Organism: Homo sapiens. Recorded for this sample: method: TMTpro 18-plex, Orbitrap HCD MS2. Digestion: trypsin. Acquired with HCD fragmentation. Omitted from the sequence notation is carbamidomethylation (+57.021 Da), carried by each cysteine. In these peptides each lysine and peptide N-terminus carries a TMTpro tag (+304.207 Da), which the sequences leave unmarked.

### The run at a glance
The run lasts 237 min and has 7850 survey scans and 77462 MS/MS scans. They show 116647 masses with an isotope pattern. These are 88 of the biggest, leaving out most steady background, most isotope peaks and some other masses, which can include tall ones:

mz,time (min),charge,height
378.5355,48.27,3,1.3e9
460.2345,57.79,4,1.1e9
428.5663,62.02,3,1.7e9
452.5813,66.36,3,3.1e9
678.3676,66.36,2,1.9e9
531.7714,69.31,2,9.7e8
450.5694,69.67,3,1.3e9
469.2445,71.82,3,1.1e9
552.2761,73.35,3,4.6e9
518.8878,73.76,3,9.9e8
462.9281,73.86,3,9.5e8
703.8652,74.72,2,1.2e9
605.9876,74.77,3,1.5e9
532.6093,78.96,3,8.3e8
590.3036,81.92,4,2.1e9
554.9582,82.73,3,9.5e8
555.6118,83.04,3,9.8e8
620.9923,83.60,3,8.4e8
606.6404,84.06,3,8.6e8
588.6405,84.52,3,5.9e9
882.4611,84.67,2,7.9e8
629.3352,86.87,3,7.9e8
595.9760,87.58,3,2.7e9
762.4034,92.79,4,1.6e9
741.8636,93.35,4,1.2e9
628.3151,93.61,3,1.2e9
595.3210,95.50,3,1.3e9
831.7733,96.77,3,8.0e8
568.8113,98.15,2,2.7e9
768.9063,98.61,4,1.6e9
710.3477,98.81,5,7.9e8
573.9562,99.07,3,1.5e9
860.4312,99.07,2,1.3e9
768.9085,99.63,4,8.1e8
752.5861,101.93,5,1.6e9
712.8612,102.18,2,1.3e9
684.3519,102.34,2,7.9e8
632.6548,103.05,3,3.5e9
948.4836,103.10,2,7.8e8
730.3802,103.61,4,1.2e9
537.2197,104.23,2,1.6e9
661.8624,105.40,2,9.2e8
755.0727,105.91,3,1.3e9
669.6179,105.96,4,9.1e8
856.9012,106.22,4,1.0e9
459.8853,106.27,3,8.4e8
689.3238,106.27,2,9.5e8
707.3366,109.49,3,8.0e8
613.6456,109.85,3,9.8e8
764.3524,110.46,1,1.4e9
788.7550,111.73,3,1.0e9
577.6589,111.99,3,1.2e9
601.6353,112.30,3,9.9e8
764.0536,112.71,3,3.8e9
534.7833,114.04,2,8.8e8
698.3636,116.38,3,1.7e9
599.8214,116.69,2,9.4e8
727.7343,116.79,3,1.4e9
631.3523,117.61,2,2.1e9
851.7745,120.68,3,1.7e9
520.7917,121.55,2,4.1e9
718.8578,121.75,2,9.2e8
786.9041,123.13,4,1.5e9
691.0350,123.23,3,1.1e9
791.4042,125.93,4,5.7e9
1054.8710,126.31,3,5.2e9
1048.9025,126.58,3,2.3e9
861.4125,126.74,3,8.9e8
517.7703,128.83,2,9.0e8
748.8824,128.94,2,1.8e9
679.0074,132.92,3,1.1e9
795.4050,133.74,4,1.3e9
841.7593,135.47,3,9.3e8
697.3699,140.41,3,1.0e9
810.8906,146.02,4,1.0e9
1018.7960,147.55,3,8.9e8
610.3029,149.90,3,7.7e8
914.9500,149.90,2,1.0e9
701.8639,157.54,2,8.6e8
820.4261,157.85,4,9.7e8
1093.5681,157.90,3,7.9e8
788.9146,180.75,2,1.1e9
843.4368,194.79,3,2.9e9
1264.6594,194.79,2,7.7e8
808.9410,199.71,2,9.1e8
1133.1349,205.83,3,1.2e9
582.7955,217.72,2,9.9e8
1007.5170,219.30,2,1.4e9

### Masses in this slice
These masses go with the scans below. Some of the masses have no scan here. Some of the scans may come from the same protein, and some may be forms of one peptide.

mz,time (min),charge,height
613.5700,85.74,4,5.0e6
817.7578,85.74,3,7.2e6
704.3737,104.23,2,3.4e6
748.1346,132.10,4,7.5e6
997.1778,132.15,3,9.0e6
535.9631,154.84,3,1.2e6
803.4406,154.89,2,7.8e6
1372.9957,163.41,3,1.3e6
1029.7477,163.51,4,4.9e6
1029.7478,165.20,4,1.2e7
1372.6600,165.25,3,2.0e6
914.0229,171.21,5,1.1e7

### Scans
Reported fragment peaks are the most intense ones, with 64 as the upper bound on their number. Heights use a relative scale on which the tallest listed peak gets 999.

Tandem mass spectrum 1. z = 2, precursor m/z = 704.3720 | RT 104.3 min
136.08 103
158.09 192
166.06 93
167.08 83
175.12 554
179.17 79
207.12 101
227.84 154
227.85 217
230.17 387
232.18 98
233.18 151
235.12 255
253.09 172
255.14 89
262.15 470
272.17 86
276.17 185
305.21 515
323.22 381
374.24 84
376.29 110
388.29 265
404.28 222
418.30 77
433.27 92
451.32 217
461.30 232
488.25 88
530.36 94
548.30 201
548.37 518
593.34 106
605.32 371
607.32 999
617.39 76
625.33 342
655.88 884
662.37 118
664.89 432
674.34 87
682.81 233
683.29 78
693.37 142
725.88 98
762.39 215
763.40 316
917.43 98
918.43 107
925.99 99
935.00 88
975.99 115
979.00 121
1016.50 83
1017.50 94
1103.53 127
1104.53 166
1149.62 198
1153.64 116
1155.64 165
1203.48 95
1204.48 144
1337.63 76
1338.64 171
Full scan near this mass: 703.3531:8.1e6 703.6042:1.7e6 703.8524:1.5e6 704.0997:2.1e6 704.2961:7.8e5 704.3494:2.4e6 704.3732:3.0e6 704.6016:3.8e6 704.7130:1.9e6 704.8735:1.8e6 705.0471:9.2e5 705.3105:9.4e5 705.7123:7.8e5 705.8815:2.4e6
Leading candidate: VSSDS[+79.9663]PK, probability 90%
Protein: WD repeat-containing protein 62 (WDR62, O43379)
Annotated peaks: whole tag (305.21); a1 (376.29); b1 (404.28); y1 (451.32); y2-H2O (530.36); y2 (548.37); y3-H3PO4 (617.39); b4 (693.37); b5-H3PO4 (762.39); y5 (917.43); y5 M+1 (918.43)

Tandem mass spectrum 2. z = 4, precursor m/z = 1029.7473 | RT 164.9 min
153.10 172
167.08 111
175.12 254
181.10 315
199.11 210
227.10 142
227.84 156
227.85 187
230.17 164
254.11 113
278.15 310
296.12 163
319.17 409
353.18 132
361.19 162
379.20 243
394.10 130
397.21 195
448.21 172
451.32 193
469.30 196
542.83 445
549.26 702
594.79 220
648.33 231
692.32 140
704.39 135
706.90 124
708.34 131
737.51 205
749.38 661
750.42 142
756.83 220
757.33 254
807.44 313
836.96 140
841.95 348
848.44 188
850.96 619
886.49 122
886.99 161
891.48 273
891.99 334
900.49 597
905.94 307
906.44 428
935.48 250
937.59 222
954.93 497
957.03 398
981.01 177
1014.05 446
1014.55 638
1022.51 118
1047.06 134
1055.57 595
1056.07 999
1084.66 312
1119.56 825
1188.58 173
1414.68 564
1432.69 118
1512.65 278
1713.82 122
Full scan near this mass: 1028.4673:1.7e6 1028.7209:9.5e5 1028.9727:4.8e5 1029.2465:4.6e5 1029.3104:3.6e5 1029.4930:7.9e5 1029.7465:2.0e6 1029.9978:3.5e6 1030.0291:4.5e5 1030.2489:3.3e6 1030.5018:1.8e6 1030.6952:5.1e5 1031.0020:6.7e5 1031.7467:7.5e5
Leading candidate: KAEFPSSGSNSVLNT[+79.9663]PPTTPES[+79.9663]PSSVTVTEGSR, probability 98%
Protein: AT-rich interactive domain-containing protein 4B (ARID4B, Q4LE39)
Annotated peaks: y1 (175.12); int. PT-H2O (181.10); int. PT (199.11); int. PE (227.10); y3 (319.17); int. PES[+79.9663] (394.10); int. PPTT (397.21); y4 (448.21); b3²⁺ (469.30); b4²⁺ (542.83); y5 (549.26); y12-H3PO4²⁺ (594.79); y6 (648.33); b8²⁺ (706.90); b1 (737.51); y7 (749.38); b9²⁺ (750.42); y14²⁺ (756.83); y14²⁺ M+1 (757.33); b10²⁺ (807.44); b11-H2O²⁺ (841.95); y8 (848.44); b11²⁺ (850.96); b12-H2O²⁺ (891.48); b12-H2O²⁺ M+1 (891.99); b12²⁺ (900.49); y18-H3PO4²⁺ (905.94); y18-H3PO4²⁺ M+1 (906.44); y9 (935.48); b3 (937.59); y18²⁺ (954.93); b13²⁺ (957.03); b14²⁺ (1014.05); b14²⁺ M+1 (1014.55); y10 (1022.51); b15-H3PO4²⁺ (1055.57); b15-H3PO4²⁺ M+1 (1056.07); b4 (1084.66); y11 (1119.56); y12-H3PO4 (1188.58); y14-H3PO4 (1414.68); y14 (1512.65); y17-H3PO4 (1713.82)

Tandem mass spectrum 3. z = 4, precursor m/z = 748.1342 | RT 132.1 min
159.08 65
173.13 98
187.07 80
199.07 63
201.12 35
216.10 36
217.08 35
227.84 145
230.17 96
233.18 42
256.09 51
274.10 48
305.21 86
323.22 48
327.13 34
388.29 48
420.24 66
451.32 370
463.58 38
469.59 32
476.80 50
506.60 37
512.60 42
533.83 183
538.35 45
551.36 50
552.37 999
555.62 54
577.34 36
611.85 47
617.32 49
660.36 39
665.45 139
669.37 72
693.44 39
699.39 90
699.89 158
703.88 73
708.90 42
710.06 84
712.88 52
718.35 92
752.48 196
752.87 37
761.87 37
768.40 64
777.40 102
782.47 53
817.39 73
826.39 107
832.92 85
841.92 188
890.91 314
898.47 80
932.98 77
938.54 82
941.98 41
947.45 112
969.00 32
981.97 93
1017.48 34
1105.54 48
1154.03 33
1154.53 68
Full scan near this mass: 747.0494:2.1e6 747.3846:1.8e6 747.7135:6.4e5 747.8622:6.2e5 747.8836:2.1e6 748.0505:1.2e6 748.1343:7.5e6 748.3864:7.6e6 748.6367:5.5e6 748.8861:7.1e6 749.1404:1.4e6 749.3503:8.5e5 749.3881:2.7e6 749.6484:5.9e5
Leading candidate: GKGTNSS[+79.9663]DSEELSAGESITK, probability 80%; else GKGTNS[+79.9663]SDSEELSAGESITK, probability 20%
The peaks do not settle the modification site.
Protein: AT-rich interactive domain-containing protein 4B (ARID4B, Q4LE39)
Annotated peaks for the first candidate: int. GT (159.08); int. LS-CO (173.13); int. GE (187.07); int. SE-H2O (199.07); int. LS (201.12); int. TN (216.10); int. SE (217.08); int. GES-H2O (256.09); int. GES (274.10); whole tag (305.21); y1 (451.32); b4²⁺ (476.80); b5²⁺ (533.83); y2 (552.37); b6²⁺ (577.34); b7-H3PO4²⁺ (611.85); y3 (665.45); b8-H3PO4²⁺ (669.37); b9-H3PO4²⁺ (712.88); b8²⁺ (718.35); y4 (752.48); b9-H2O²⁺ (752.87); b9²⁺ (761.87); b10-H3PO4²⁺ (777.40); b10-H2O²⁺ (817.39); b10²⁺ (826.39); b11-H3PO4²⁺ (841.92); b11²⁺ (890.91); b12-H3PO4²⁺ (898.47); y6 (938.54); b13-H3PO4²⁺ (941.98); b12²⁺ (947.45); b13-H2O²⁺ (981.97); b14-H2O²⁺ (1017.48); b17-H2O²⁺ (1154.03); b17-H2O²⁺ M+1 (1154.53)

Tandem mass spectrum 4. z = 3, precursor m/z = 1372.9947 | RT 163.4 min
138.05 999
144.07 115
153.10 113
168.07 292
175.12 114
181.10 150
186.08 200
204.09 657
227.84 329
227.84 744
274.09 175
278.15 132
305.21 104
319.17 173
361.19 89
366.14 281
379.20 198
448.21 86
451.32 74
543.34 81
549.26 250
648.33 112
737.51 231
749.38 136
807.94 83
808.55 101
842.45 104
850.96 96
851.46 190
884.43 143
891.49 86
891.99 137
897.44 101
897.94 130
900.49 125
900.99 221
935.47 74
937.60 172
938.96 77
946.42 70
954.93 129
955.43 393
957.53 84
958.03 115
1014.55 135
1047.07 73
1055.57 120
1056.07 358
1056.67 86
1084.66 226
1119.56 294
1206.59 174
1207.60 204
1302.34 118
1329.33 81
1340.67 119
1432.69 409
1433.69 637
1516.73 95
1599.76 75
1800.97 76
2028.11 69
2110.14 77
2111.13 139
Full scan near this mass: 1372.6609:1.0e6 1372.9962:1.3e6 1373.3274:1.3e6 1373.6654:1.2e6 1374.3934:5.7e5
Leading candidate: KAEFPSSGSNSVLNT[+79.9663]PPTT[+79.9663]PESPSSVTVTEGSR via the M+1 peak, probability 75%; else KAEFPSSGSNSVLNT[+79.9663]PPT[+79.9663]TPESPSSVTVTEGSR via the M+1 peak, probability 10%
The peaks do not settle the modification site.
Protein: AT-rich interactive domain-containing protein 4B (ARID4B, Q4LE39)
Annotated peaks for the first candidate: y1 (175.12); whole tag (305.21); y3 (319.17); y4 (448.21); y5 (549.26); y6 (648.33); b1 (737.51); y7 (749.38); b2 (808.55); b11²⁺ (850.96); b11²⁺ M+1 (851.46); b12-H2O²⁺ (891.49); b12-H2O²⁺ M+1 (891.99); b12²⁺ (900.49); b12²⁺ M+1 (900.99); y9 (935.47); b3 (937.60); y18-NH3²⁺ (946.42); y18²⁺ (954.93); y18²⁺ M+1 (955.43); b15-H3PO4²⁺ (1055.57); b15-H3PO4²⁺ M+1 (1056.07); a4 (1056.67); b4 (1084.66); y11 (1119.56); y12 (1206.59); y12 M+1 (1207.60); y14 (1432.69); y14 M+1 (1433.69); b15-H3PO4 (2110.14); b15-H3PO4 M+1 (2111.13)

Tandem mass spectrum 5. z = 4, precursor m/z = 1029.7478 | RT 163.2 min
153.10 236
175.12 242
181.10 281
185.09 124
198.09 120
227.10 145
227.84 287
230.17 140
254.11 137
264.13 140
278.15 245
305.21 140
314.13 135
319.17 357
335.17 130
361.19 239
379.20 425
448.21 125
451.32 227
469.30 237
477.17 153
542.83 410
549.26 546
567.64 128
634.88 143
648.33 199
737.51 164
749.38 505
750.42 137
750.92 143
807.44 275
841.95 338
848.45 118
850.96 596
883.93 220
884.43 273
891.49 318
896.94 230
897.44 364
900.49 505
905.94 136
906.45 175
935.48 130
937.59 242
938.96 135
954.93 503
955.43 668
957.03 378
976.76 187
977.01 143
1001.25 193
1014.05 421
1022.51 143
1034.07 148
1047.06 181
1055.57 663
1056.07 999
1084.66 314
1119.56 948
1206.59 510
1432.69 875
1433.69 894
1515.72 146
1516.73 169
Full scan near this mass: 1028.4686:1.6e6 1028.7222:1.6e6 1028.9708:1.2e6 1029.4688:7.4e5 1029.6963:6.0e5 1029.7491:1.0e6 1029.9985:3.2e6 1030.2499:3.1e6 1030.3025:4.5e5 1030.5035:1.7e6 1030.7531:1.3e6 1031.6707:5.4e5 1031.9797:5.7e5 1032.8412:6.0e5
Same precursor as scan 2, but 2 min earlier. A modification may sit on another residue here, which would move the fragments between the two sites. Recurring here: that scan's y5, y6, y7, y8, y9, y10, y11 and y18²⁺.
Leading candidate: KAEFPSSGSNSVLNT[+79.9663]PPTT[+79.9663]PESPSSVTVTEGSR, probability 90%; else KAEFPSSGSNSVLNT[+79.9663]PPT[+79.9663]TPESPSSVTVTEGSR, probability 5%
The peaks do not settle the modification site.
Protein: AT-rich interactive domain-containing protein 4B (ARID4B, Q4LE39)
Annotated peaks for the first candidate: y1 (175.12); int. PS (185.09); int. PE (227.10); whole tag (305.21); int. PES (314.13); y3 (319.17); y4 (448.21); b3²⁺ (469.30); int. T[+79.9663]PPT (477.17); b4²⁺ (542.83); y5 (549.26); b6²⁺ (634.88); y6 (648.33); b1 (737.51); y7 (749.38); b9²⁺ (750.42); b9²⁺ M+1 (750.92); b10²⁺ (807.44); b11-H2O²⁺ (841.95); y8 (848.45); b11²⁺ (850.96); b12-H2O²⁺ (891.49); b12²⁺ (900.49); y18-H3PO4²⁺ (905.94); y18-H3PO4²⁺ M+1 (906.45); y9 (935.48); b3 (937.59); y18²⁺ (954.93); y18²⁺ M+1 (955.43); b13²⁺ (957.03); b14²⁺ (1014.05); y10 (1022.51); b15-H3PO4²⁺ (1055.57); b15-H3PO4²⁺ M+1 (1056.07); b4 (1084.66); y11 (1119.56); y12 (1206.59); y14 (1432.69); y14 M+1 (1433.69); y15-H3PO4 (1515.72); y15-H3PO4 M+1 (1516.73)

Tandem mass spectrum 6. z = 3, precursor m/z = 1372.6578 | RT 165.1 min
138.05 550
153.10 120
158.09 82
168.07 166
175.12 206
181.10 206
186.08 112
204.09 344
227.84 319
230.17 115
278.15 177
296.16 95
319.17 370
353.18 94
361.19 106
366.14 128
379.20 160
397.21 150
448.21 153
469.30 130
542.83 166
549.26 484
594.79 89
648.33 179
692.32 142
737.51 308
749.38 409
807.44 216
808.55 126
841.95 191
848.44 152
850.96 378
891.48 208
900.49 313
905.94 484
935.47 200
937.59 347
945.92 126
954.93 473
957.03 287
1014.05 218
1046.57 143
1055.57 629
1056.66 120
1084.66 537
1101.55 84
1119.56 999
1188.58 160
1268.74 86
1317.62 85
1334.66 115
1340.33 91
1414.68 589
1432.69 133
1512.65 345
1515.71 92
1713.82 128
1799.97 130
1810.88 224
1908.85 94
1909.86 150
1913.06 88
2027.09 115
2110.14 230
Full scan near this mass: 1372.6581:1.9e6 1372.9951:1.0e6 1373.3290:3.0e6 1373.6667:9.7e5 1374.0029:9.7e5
The same neutral mass as scan 2, in a different charge state and at about the same time. The peaks in common include scan 2's y5, y6, y7, y8, y9, y11, y14 and y18²⁺.
Leading candidate: KAEFPSSGSNSVLNT[+79.9663]PPTTPES[+79.9663]PSSVTVTEGSR, probability 95%
Protein: AT-rich interactive domain-containing protein 4B (ARID4B, Q4LE39)
Annotated peaks: y1-NH3 (158.09); y1 (175.12); int. PPT-H2O (278.15); int. PPT (296.16); y3 (319.17); int. PPTT (397.21); y4 (448.21); b3²⁺ (469.30); b4²⁺ (542.83); y5 (549.26); y12-H3PO4²⁺ (594.79); y6 (648.33); b1 (737.51); y7 (749.38); b10²⁺ (807.44); b2 (808.55); b11-H2O²⁺ (841.95); y8 (848.44); b11²⁺ (850.96); b12-H2O²⁺ (891.48); b12²⁺ (900.49); y18-H3PO4²⁺ (905.94); y9 (935.47); b3 (937.59); y18-H2O²⁺ (945.92); y18²⁺ (954.93); b13²⁺ (957.03); b14²⁺ (1014.05); b15-H3PO4²⁺ (1055.57); a4 (1056.66); b4 (1084.66); y11-H2O (1101.55); y11 (1119.56); y12-H3PO4 (1188.58); b6 (1268.74); y13-H3PO4 (1317.62); y14-H3PO4 (1414.68); y14 (1512.65); y15-H3PO4 (1515.71); y17-H3PO4 (1713.82); b12 (1799.97); y18-H3PO4 (1810.88); y18 (1908.85); y18 M+1 (1909.86); b13 (1913.06); b14 (2027.09); b15-H3PO4 (2110.14)

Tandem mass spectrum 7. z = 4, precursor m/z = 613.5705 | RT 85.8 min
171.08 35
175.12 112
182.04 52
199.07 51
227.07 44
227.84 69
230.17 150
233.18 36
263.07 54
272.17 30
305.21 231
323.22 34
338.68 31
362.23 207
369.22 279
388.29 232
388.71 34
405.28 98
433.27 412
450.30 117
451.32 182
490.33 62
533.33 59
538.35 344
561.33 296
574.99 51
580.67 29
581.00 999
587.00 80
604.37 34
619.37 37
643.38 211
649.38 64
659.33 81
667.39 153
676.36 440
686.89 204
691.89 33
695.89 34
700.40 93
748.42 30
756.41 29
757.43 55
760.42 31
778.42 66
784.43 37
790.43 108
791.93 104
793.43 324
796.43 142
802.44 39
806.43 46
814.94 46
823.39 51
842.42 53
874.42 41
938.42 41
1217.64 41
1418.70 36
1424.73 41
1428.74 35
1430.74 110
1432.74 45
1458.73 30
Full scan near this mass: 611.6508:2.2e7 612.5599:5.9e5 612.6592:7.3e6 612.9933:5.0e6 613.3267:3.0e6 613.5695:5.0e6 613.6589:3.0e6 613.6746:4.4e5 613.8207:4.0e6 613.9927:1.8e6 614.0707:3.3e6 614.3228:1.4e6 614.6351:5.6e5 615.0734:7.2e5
Leading candidate: GAQDM[+15.9949]DNNGKEESK, probability 99%
Protein: AT-rich interactive domain-containing protein 4B (ARID4B, Q4LE39)
Annotated peaks: int. DM[+15.9949] (263.07); whole tag (305.21); b1 (362.23); a2 (405.28); b2 (433.27); y1 (451.32); int. GK (490.33); a3 (533.33); y2 (538.35); b3 (561.33); int. NGK (604.37); int. GKE (619.37); y6²⁺ (643.38); y3-H2O (649.38); b4-NH3 (659.33); y3 (667.39); b4 (676.36); y7-NH3²⁺ (691.89); y7²⁺ (700.40); y8-H2O²⁺ (748.42); y8²⁺ (757.43); y4-H2O (778.42); y4 (796.43); y9-NH3²⁺ (806.43); y9²⁺ (814.94); b5 (823.39); b6-CH4SO (874.42); b6 (938.42)

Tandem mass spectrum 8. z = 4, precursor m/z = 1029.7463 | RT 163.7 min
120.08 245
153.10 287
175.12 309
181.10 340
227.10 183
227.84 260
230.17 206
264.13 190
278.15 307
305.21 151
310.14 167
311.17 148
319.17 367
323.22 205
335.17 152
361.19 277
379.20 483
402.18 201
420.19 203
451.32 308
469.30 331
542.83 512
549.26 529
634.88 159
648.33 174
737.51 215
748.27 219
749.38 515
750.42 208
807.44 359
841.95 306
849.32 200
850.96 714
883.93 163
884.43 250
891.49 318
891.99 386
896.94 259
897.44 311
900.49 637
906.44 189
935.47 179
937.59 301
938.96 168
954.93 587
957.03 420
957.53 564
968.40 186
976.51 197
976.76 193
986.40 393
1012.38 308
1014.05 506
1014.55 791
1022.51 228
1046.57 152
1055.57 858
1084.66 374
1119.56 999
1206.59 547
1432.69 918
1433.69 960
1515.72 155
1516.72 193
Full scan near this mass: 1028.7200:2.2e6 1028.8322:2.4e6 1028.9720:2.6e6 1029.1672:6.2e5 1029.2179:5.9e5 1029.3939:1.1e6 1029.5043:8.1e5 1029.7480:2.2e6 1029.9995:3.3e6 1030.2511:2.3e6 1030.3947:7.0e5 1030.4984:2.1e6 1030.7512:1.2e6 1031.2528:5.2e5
The same precursor as scan 2. A modification may sit on another residue here, which would move the fragments between the two sites. Shared peaks include scan 2's y3, y5, y6, y7, y9, y10, y11 and y18²⁺.
Leading candidate: KAEFPSSGSNSVLNT[+79.9663]PPTT[+79.9663]PESPSSVTVTEGSR, probability 90%; else KAEFPSSGSNSVLNT[+79.9663]PPT[+79.9663]TPESPSSVTVTEGSR, probability 5%
The peaks do not settle the modification site.
Protein: AT-rich interactive domain-containing protein 4B (ARID4B, Q4LE39)
Annotated peaks for the first candidate: Imm-F (120.08); y1 (175.12); int. PE (227.10); whole tag (305.21); y3 (319.17); b3²⁺ (469.30); b4²⁺ (542.83); y5 (549.26); b6²⁺ (634.88); y6 (648.33); b1 (737.51); y7 (749.38); b9²⁺ (750.42); b10²⁺ (807.44); b11-H2O²⁺ (841.95); b11²⁺ (850.96); b12-H2O²⁺ (891.49); b12-NH3²⁺ (891.99); b12²⁺ (900.49); y9 (935.47); b3 (937.59); y18²⁺ (954.93); b13²⁺ (957.03); b13²⁺ M+1 (957.53); b14²⁺ (1014.05); b14²⁺ M+1 (1014.55); y10 (1022.51); b15-H3PO4²⁺ (1055.57); b4 (1084.66); y11 (1119.56); y12 (1206.59); y14 (1432.69); y14 M+1 (1433.69); y15-H3PO4 (1515.72); y15-H3PO4 M+1 (1516.72)

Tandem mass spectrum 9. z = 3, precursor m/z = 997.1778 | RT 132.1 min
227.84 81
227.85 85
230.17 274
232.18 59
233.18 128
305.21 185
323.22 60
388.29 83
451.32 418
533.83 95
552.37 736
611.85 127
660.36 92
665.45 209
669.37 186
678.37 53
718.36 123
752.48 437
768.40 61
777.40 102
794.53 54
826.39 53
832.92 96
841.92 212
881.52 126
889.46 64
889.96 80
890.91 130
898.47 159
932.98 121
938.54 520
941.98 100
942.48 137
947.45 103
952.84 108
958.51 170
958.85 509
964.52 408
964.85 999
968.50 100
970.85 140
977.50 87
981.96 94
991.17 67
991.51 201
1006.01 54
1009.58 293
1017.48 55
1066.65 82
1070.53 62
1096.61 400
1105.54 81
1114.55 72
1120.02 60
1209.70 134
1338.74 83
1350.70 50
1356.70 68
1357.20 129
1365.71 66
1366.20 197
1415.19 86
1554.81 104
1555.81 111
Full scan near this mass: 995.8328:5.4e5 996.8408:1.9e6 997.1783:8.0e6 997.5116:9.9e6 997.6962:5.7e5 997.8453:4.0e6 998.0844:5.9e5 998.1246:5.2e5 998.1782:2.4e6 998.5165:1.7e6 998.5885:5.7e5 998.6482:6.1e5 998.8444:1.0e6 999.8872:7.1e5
Leading candidate: GKGTNSS[+79.9663]DSEELSAGESITK, probability 55%; else GKGTNS[+79.9663]SDSEELSAGESITK, probability 40%
The peaks do not settle the modification site.
Protein: AT-rich interactive domain-containing protein 4B (ARID4B, Q4LE39)
Annotated peaks for the first candidate: whole tag (305.21); y1 (451.32); b5²⁺ (533.83); y2 (552.37); b7-H3PO4²⁺ (611.85); y3 (665.45); b8-H3PO4²⁺ (669.37); b8²⁺ (718.36); y4 (752.48); b10-H3PO4²⁺ (777.40); b2 (794.53); b10²⁺ (826.39); b11-H3PO4²⁺ (841.92); y5 (881.52); b11²⁺ (890.91); b12-H3PO4²⁺ (898.47); y6 (938.54); b13-H3PO4²⁺ (941.98); b13-H3PO4²⁺ M+1 (942.48); b12²⁺ (947.45); parent-H3PO4³⁺ (964.52); parent-H3PO4³⁺ M+1 (964.85); b14-H3PO4²⁺ (977.50); b13-H2O²⁺ (981.96); parent-H2O³⁺ (991.17); parent-H2O³⁺ M+1 (991.51); b15-H3PO4²⁺ (1006.01); y7 (1009.58); b14-H2O²⁺ (1017.48); b5 (1066.65); b16-H3PO4²⁺ (1070.53); y8 (1096.61); y9 (1209.70); y10 (1338.74); y12 (1554.81); y12 M+1 (1555.81)

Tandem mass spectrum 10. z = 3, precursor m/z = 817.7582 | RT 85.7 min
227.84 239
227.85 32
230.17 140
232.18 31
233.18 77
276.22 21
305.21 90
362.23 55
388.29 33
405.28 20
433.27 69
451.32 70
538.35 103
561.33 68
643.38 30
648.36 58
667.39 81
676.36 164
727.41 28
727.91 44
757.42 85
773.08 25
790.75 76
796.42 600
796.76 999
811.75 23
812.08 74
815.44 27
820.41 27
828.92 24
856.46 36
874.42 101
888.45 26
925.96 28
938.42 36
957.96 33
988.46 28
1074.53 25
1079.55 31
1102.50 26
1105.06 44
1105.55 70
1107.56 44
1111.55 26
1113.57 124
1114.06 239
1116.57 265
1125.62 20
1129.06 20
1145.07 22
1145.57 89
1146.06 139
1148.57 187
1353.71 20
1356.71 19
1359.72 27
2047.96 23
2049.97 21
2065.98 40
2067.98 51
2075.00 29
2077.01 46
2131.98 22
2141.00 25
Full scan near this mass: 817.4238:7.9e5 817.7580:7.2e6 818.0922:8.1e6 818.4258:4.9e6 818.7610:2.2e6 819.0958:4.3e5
The same neutral mass as scan 7, at another charge and at about the same time. Recurring here: scan 7's b3, b4, b6, y1, y2, y3, y6²⁺ and y8²⁺.
Leading candidate: GAQDM[+15.9949]DNNGKEESK, probability 99%
Protein: AT-rich interactive domain-containing protein 4B (ARID4B, Q4LE39)
Annotated peaks: whole tag (305.21); b1 (362.23); a2 (405.28); b2 (433.27); y1 (451.32); y2 (538.35); b3 (561.33); y6²⁺ (643.38); a4 (648.36); y3 (667.39); b4 (676.36); y8²⁺ (757.42); parent-CH4SO³⁺ (796.42); parent-CH4SO³⁺ M+1 (796.76); parent-H2O³⁺ (811.75); parent-NH3³⁺ (812.08); y10-CH4SO²⁺ (856.46); b6-CH4SO (874.42); y10²⁺ (888.45); b6 (938.42); b7-CH4SO (988.46); b8-CH4SO (1102.50)

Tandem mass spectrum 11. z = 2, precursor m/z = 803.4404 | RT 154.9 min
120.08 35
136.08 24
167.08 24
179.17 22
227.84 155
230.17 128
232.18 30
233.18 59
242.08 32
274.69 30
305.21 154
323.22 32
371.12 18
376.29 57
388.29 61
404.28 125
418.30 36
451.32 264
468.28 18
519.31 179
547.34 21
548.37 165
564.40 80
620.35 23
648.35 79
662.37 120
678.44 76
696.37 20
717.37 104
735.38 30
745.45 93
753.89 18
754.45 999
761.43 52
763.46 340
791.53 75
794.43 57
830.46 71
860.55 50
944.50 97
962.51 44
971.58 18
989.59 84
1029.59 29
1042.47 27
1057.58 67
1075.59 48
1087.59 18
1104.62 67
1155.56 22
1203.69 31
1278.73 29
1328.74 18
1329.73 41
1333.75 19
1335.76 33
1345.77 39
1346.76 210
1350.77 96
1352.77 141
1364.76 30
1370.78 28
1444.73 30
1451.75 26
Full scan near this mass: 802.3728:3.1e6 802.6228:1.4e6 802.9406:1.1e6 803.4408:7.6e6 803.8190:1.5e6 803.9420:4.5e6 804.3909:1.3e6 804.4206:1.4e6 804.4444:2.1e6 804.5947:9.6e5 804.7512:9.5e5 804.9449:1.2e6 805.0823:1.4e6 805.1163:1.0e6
Leading candidate: VDES[+79.9663]LNIK, probability 99%
Protein: AT-rich interactive domain-containing protein 4B (ARID4B, Q4LE39)
Annotated peaks: whole tag (305.21); a1 (376.29); b1 (404.28); y1 (451.32); b2 (519.31); y2 (564.40); a3 (620.35); b3 (648.35); y3 (678.44); b4-H3PO4 (717.37); parent-H3PO4²⁺ (754.45); y4 (791.53); parent-H2O²⁺ (794.43); b5-H3PO4 (830.46); y5-H3PO4 (860.55); b6-H3PO4 (944.50); y6-H3PO4 (989.59); b6 (1042.47); b7-H3PO4 (1057.58); y7-H3PO4 (1104.62); b7 (1155.56)

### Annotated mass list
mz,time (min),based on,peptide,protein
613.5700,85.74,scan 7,GAQDM[+15.9949]DNNGKEESK,ARID4B
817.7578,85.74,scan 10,GAQDM[+15.9949]DNNGKEESK,ARID4B
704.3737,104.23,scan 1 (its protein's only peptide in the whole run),VSSDS[+79.9663]PK,WDR62 (rests on one peptide)
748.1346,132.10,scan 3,GKGTNSS[+79.9663]DSEELSAGESITK (site uncertain),ARID4B
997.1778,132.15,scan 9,GKGTNSS[+79.9663]DSEELSAGESITK (site uncertain),ARID4B
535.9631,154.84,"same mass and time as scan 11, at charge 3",VDES[+79.9663]LNIK,ARID4B
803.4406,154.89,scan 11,VDES[+79.9663]LNIK,ARID4B
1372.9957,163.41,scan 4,KAEFPSSGSNSVLNT[+79.9663]PPTT[+79.9663]PESPSSVTVTEGSR via the M+1 peak (site uncertain),ARID4B
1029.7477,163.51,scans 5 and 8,KAEFPSSGSNSVLNT[+79.9663]PPTT[+79.9663]PESPSSVTVTEGSR (site uncertain),ARID4B
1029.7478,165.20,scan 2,KAEFPSSGSNSVLNT[+79.9663]PPTTPES[+79.9663]PSSVTVTEGSR,ARID4B
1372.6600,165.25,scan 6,KAEFPSSGSNSVLNT[+79.9663]PPTTPES[+79.9663]PSSVTVTEGSR,ARID4B
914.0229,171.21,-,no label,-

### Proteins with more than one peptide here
- Scans 2, 3, 4, 5, 6, 7, 8, 9, 10 and 11: 4 peptides of AT-rich interactive domain-containing protein 4B (ARID4B, Q4LE39). These scans cover residues 510-517, 724-737, 1008-1040 and 1147-1166 of its 1312 residues.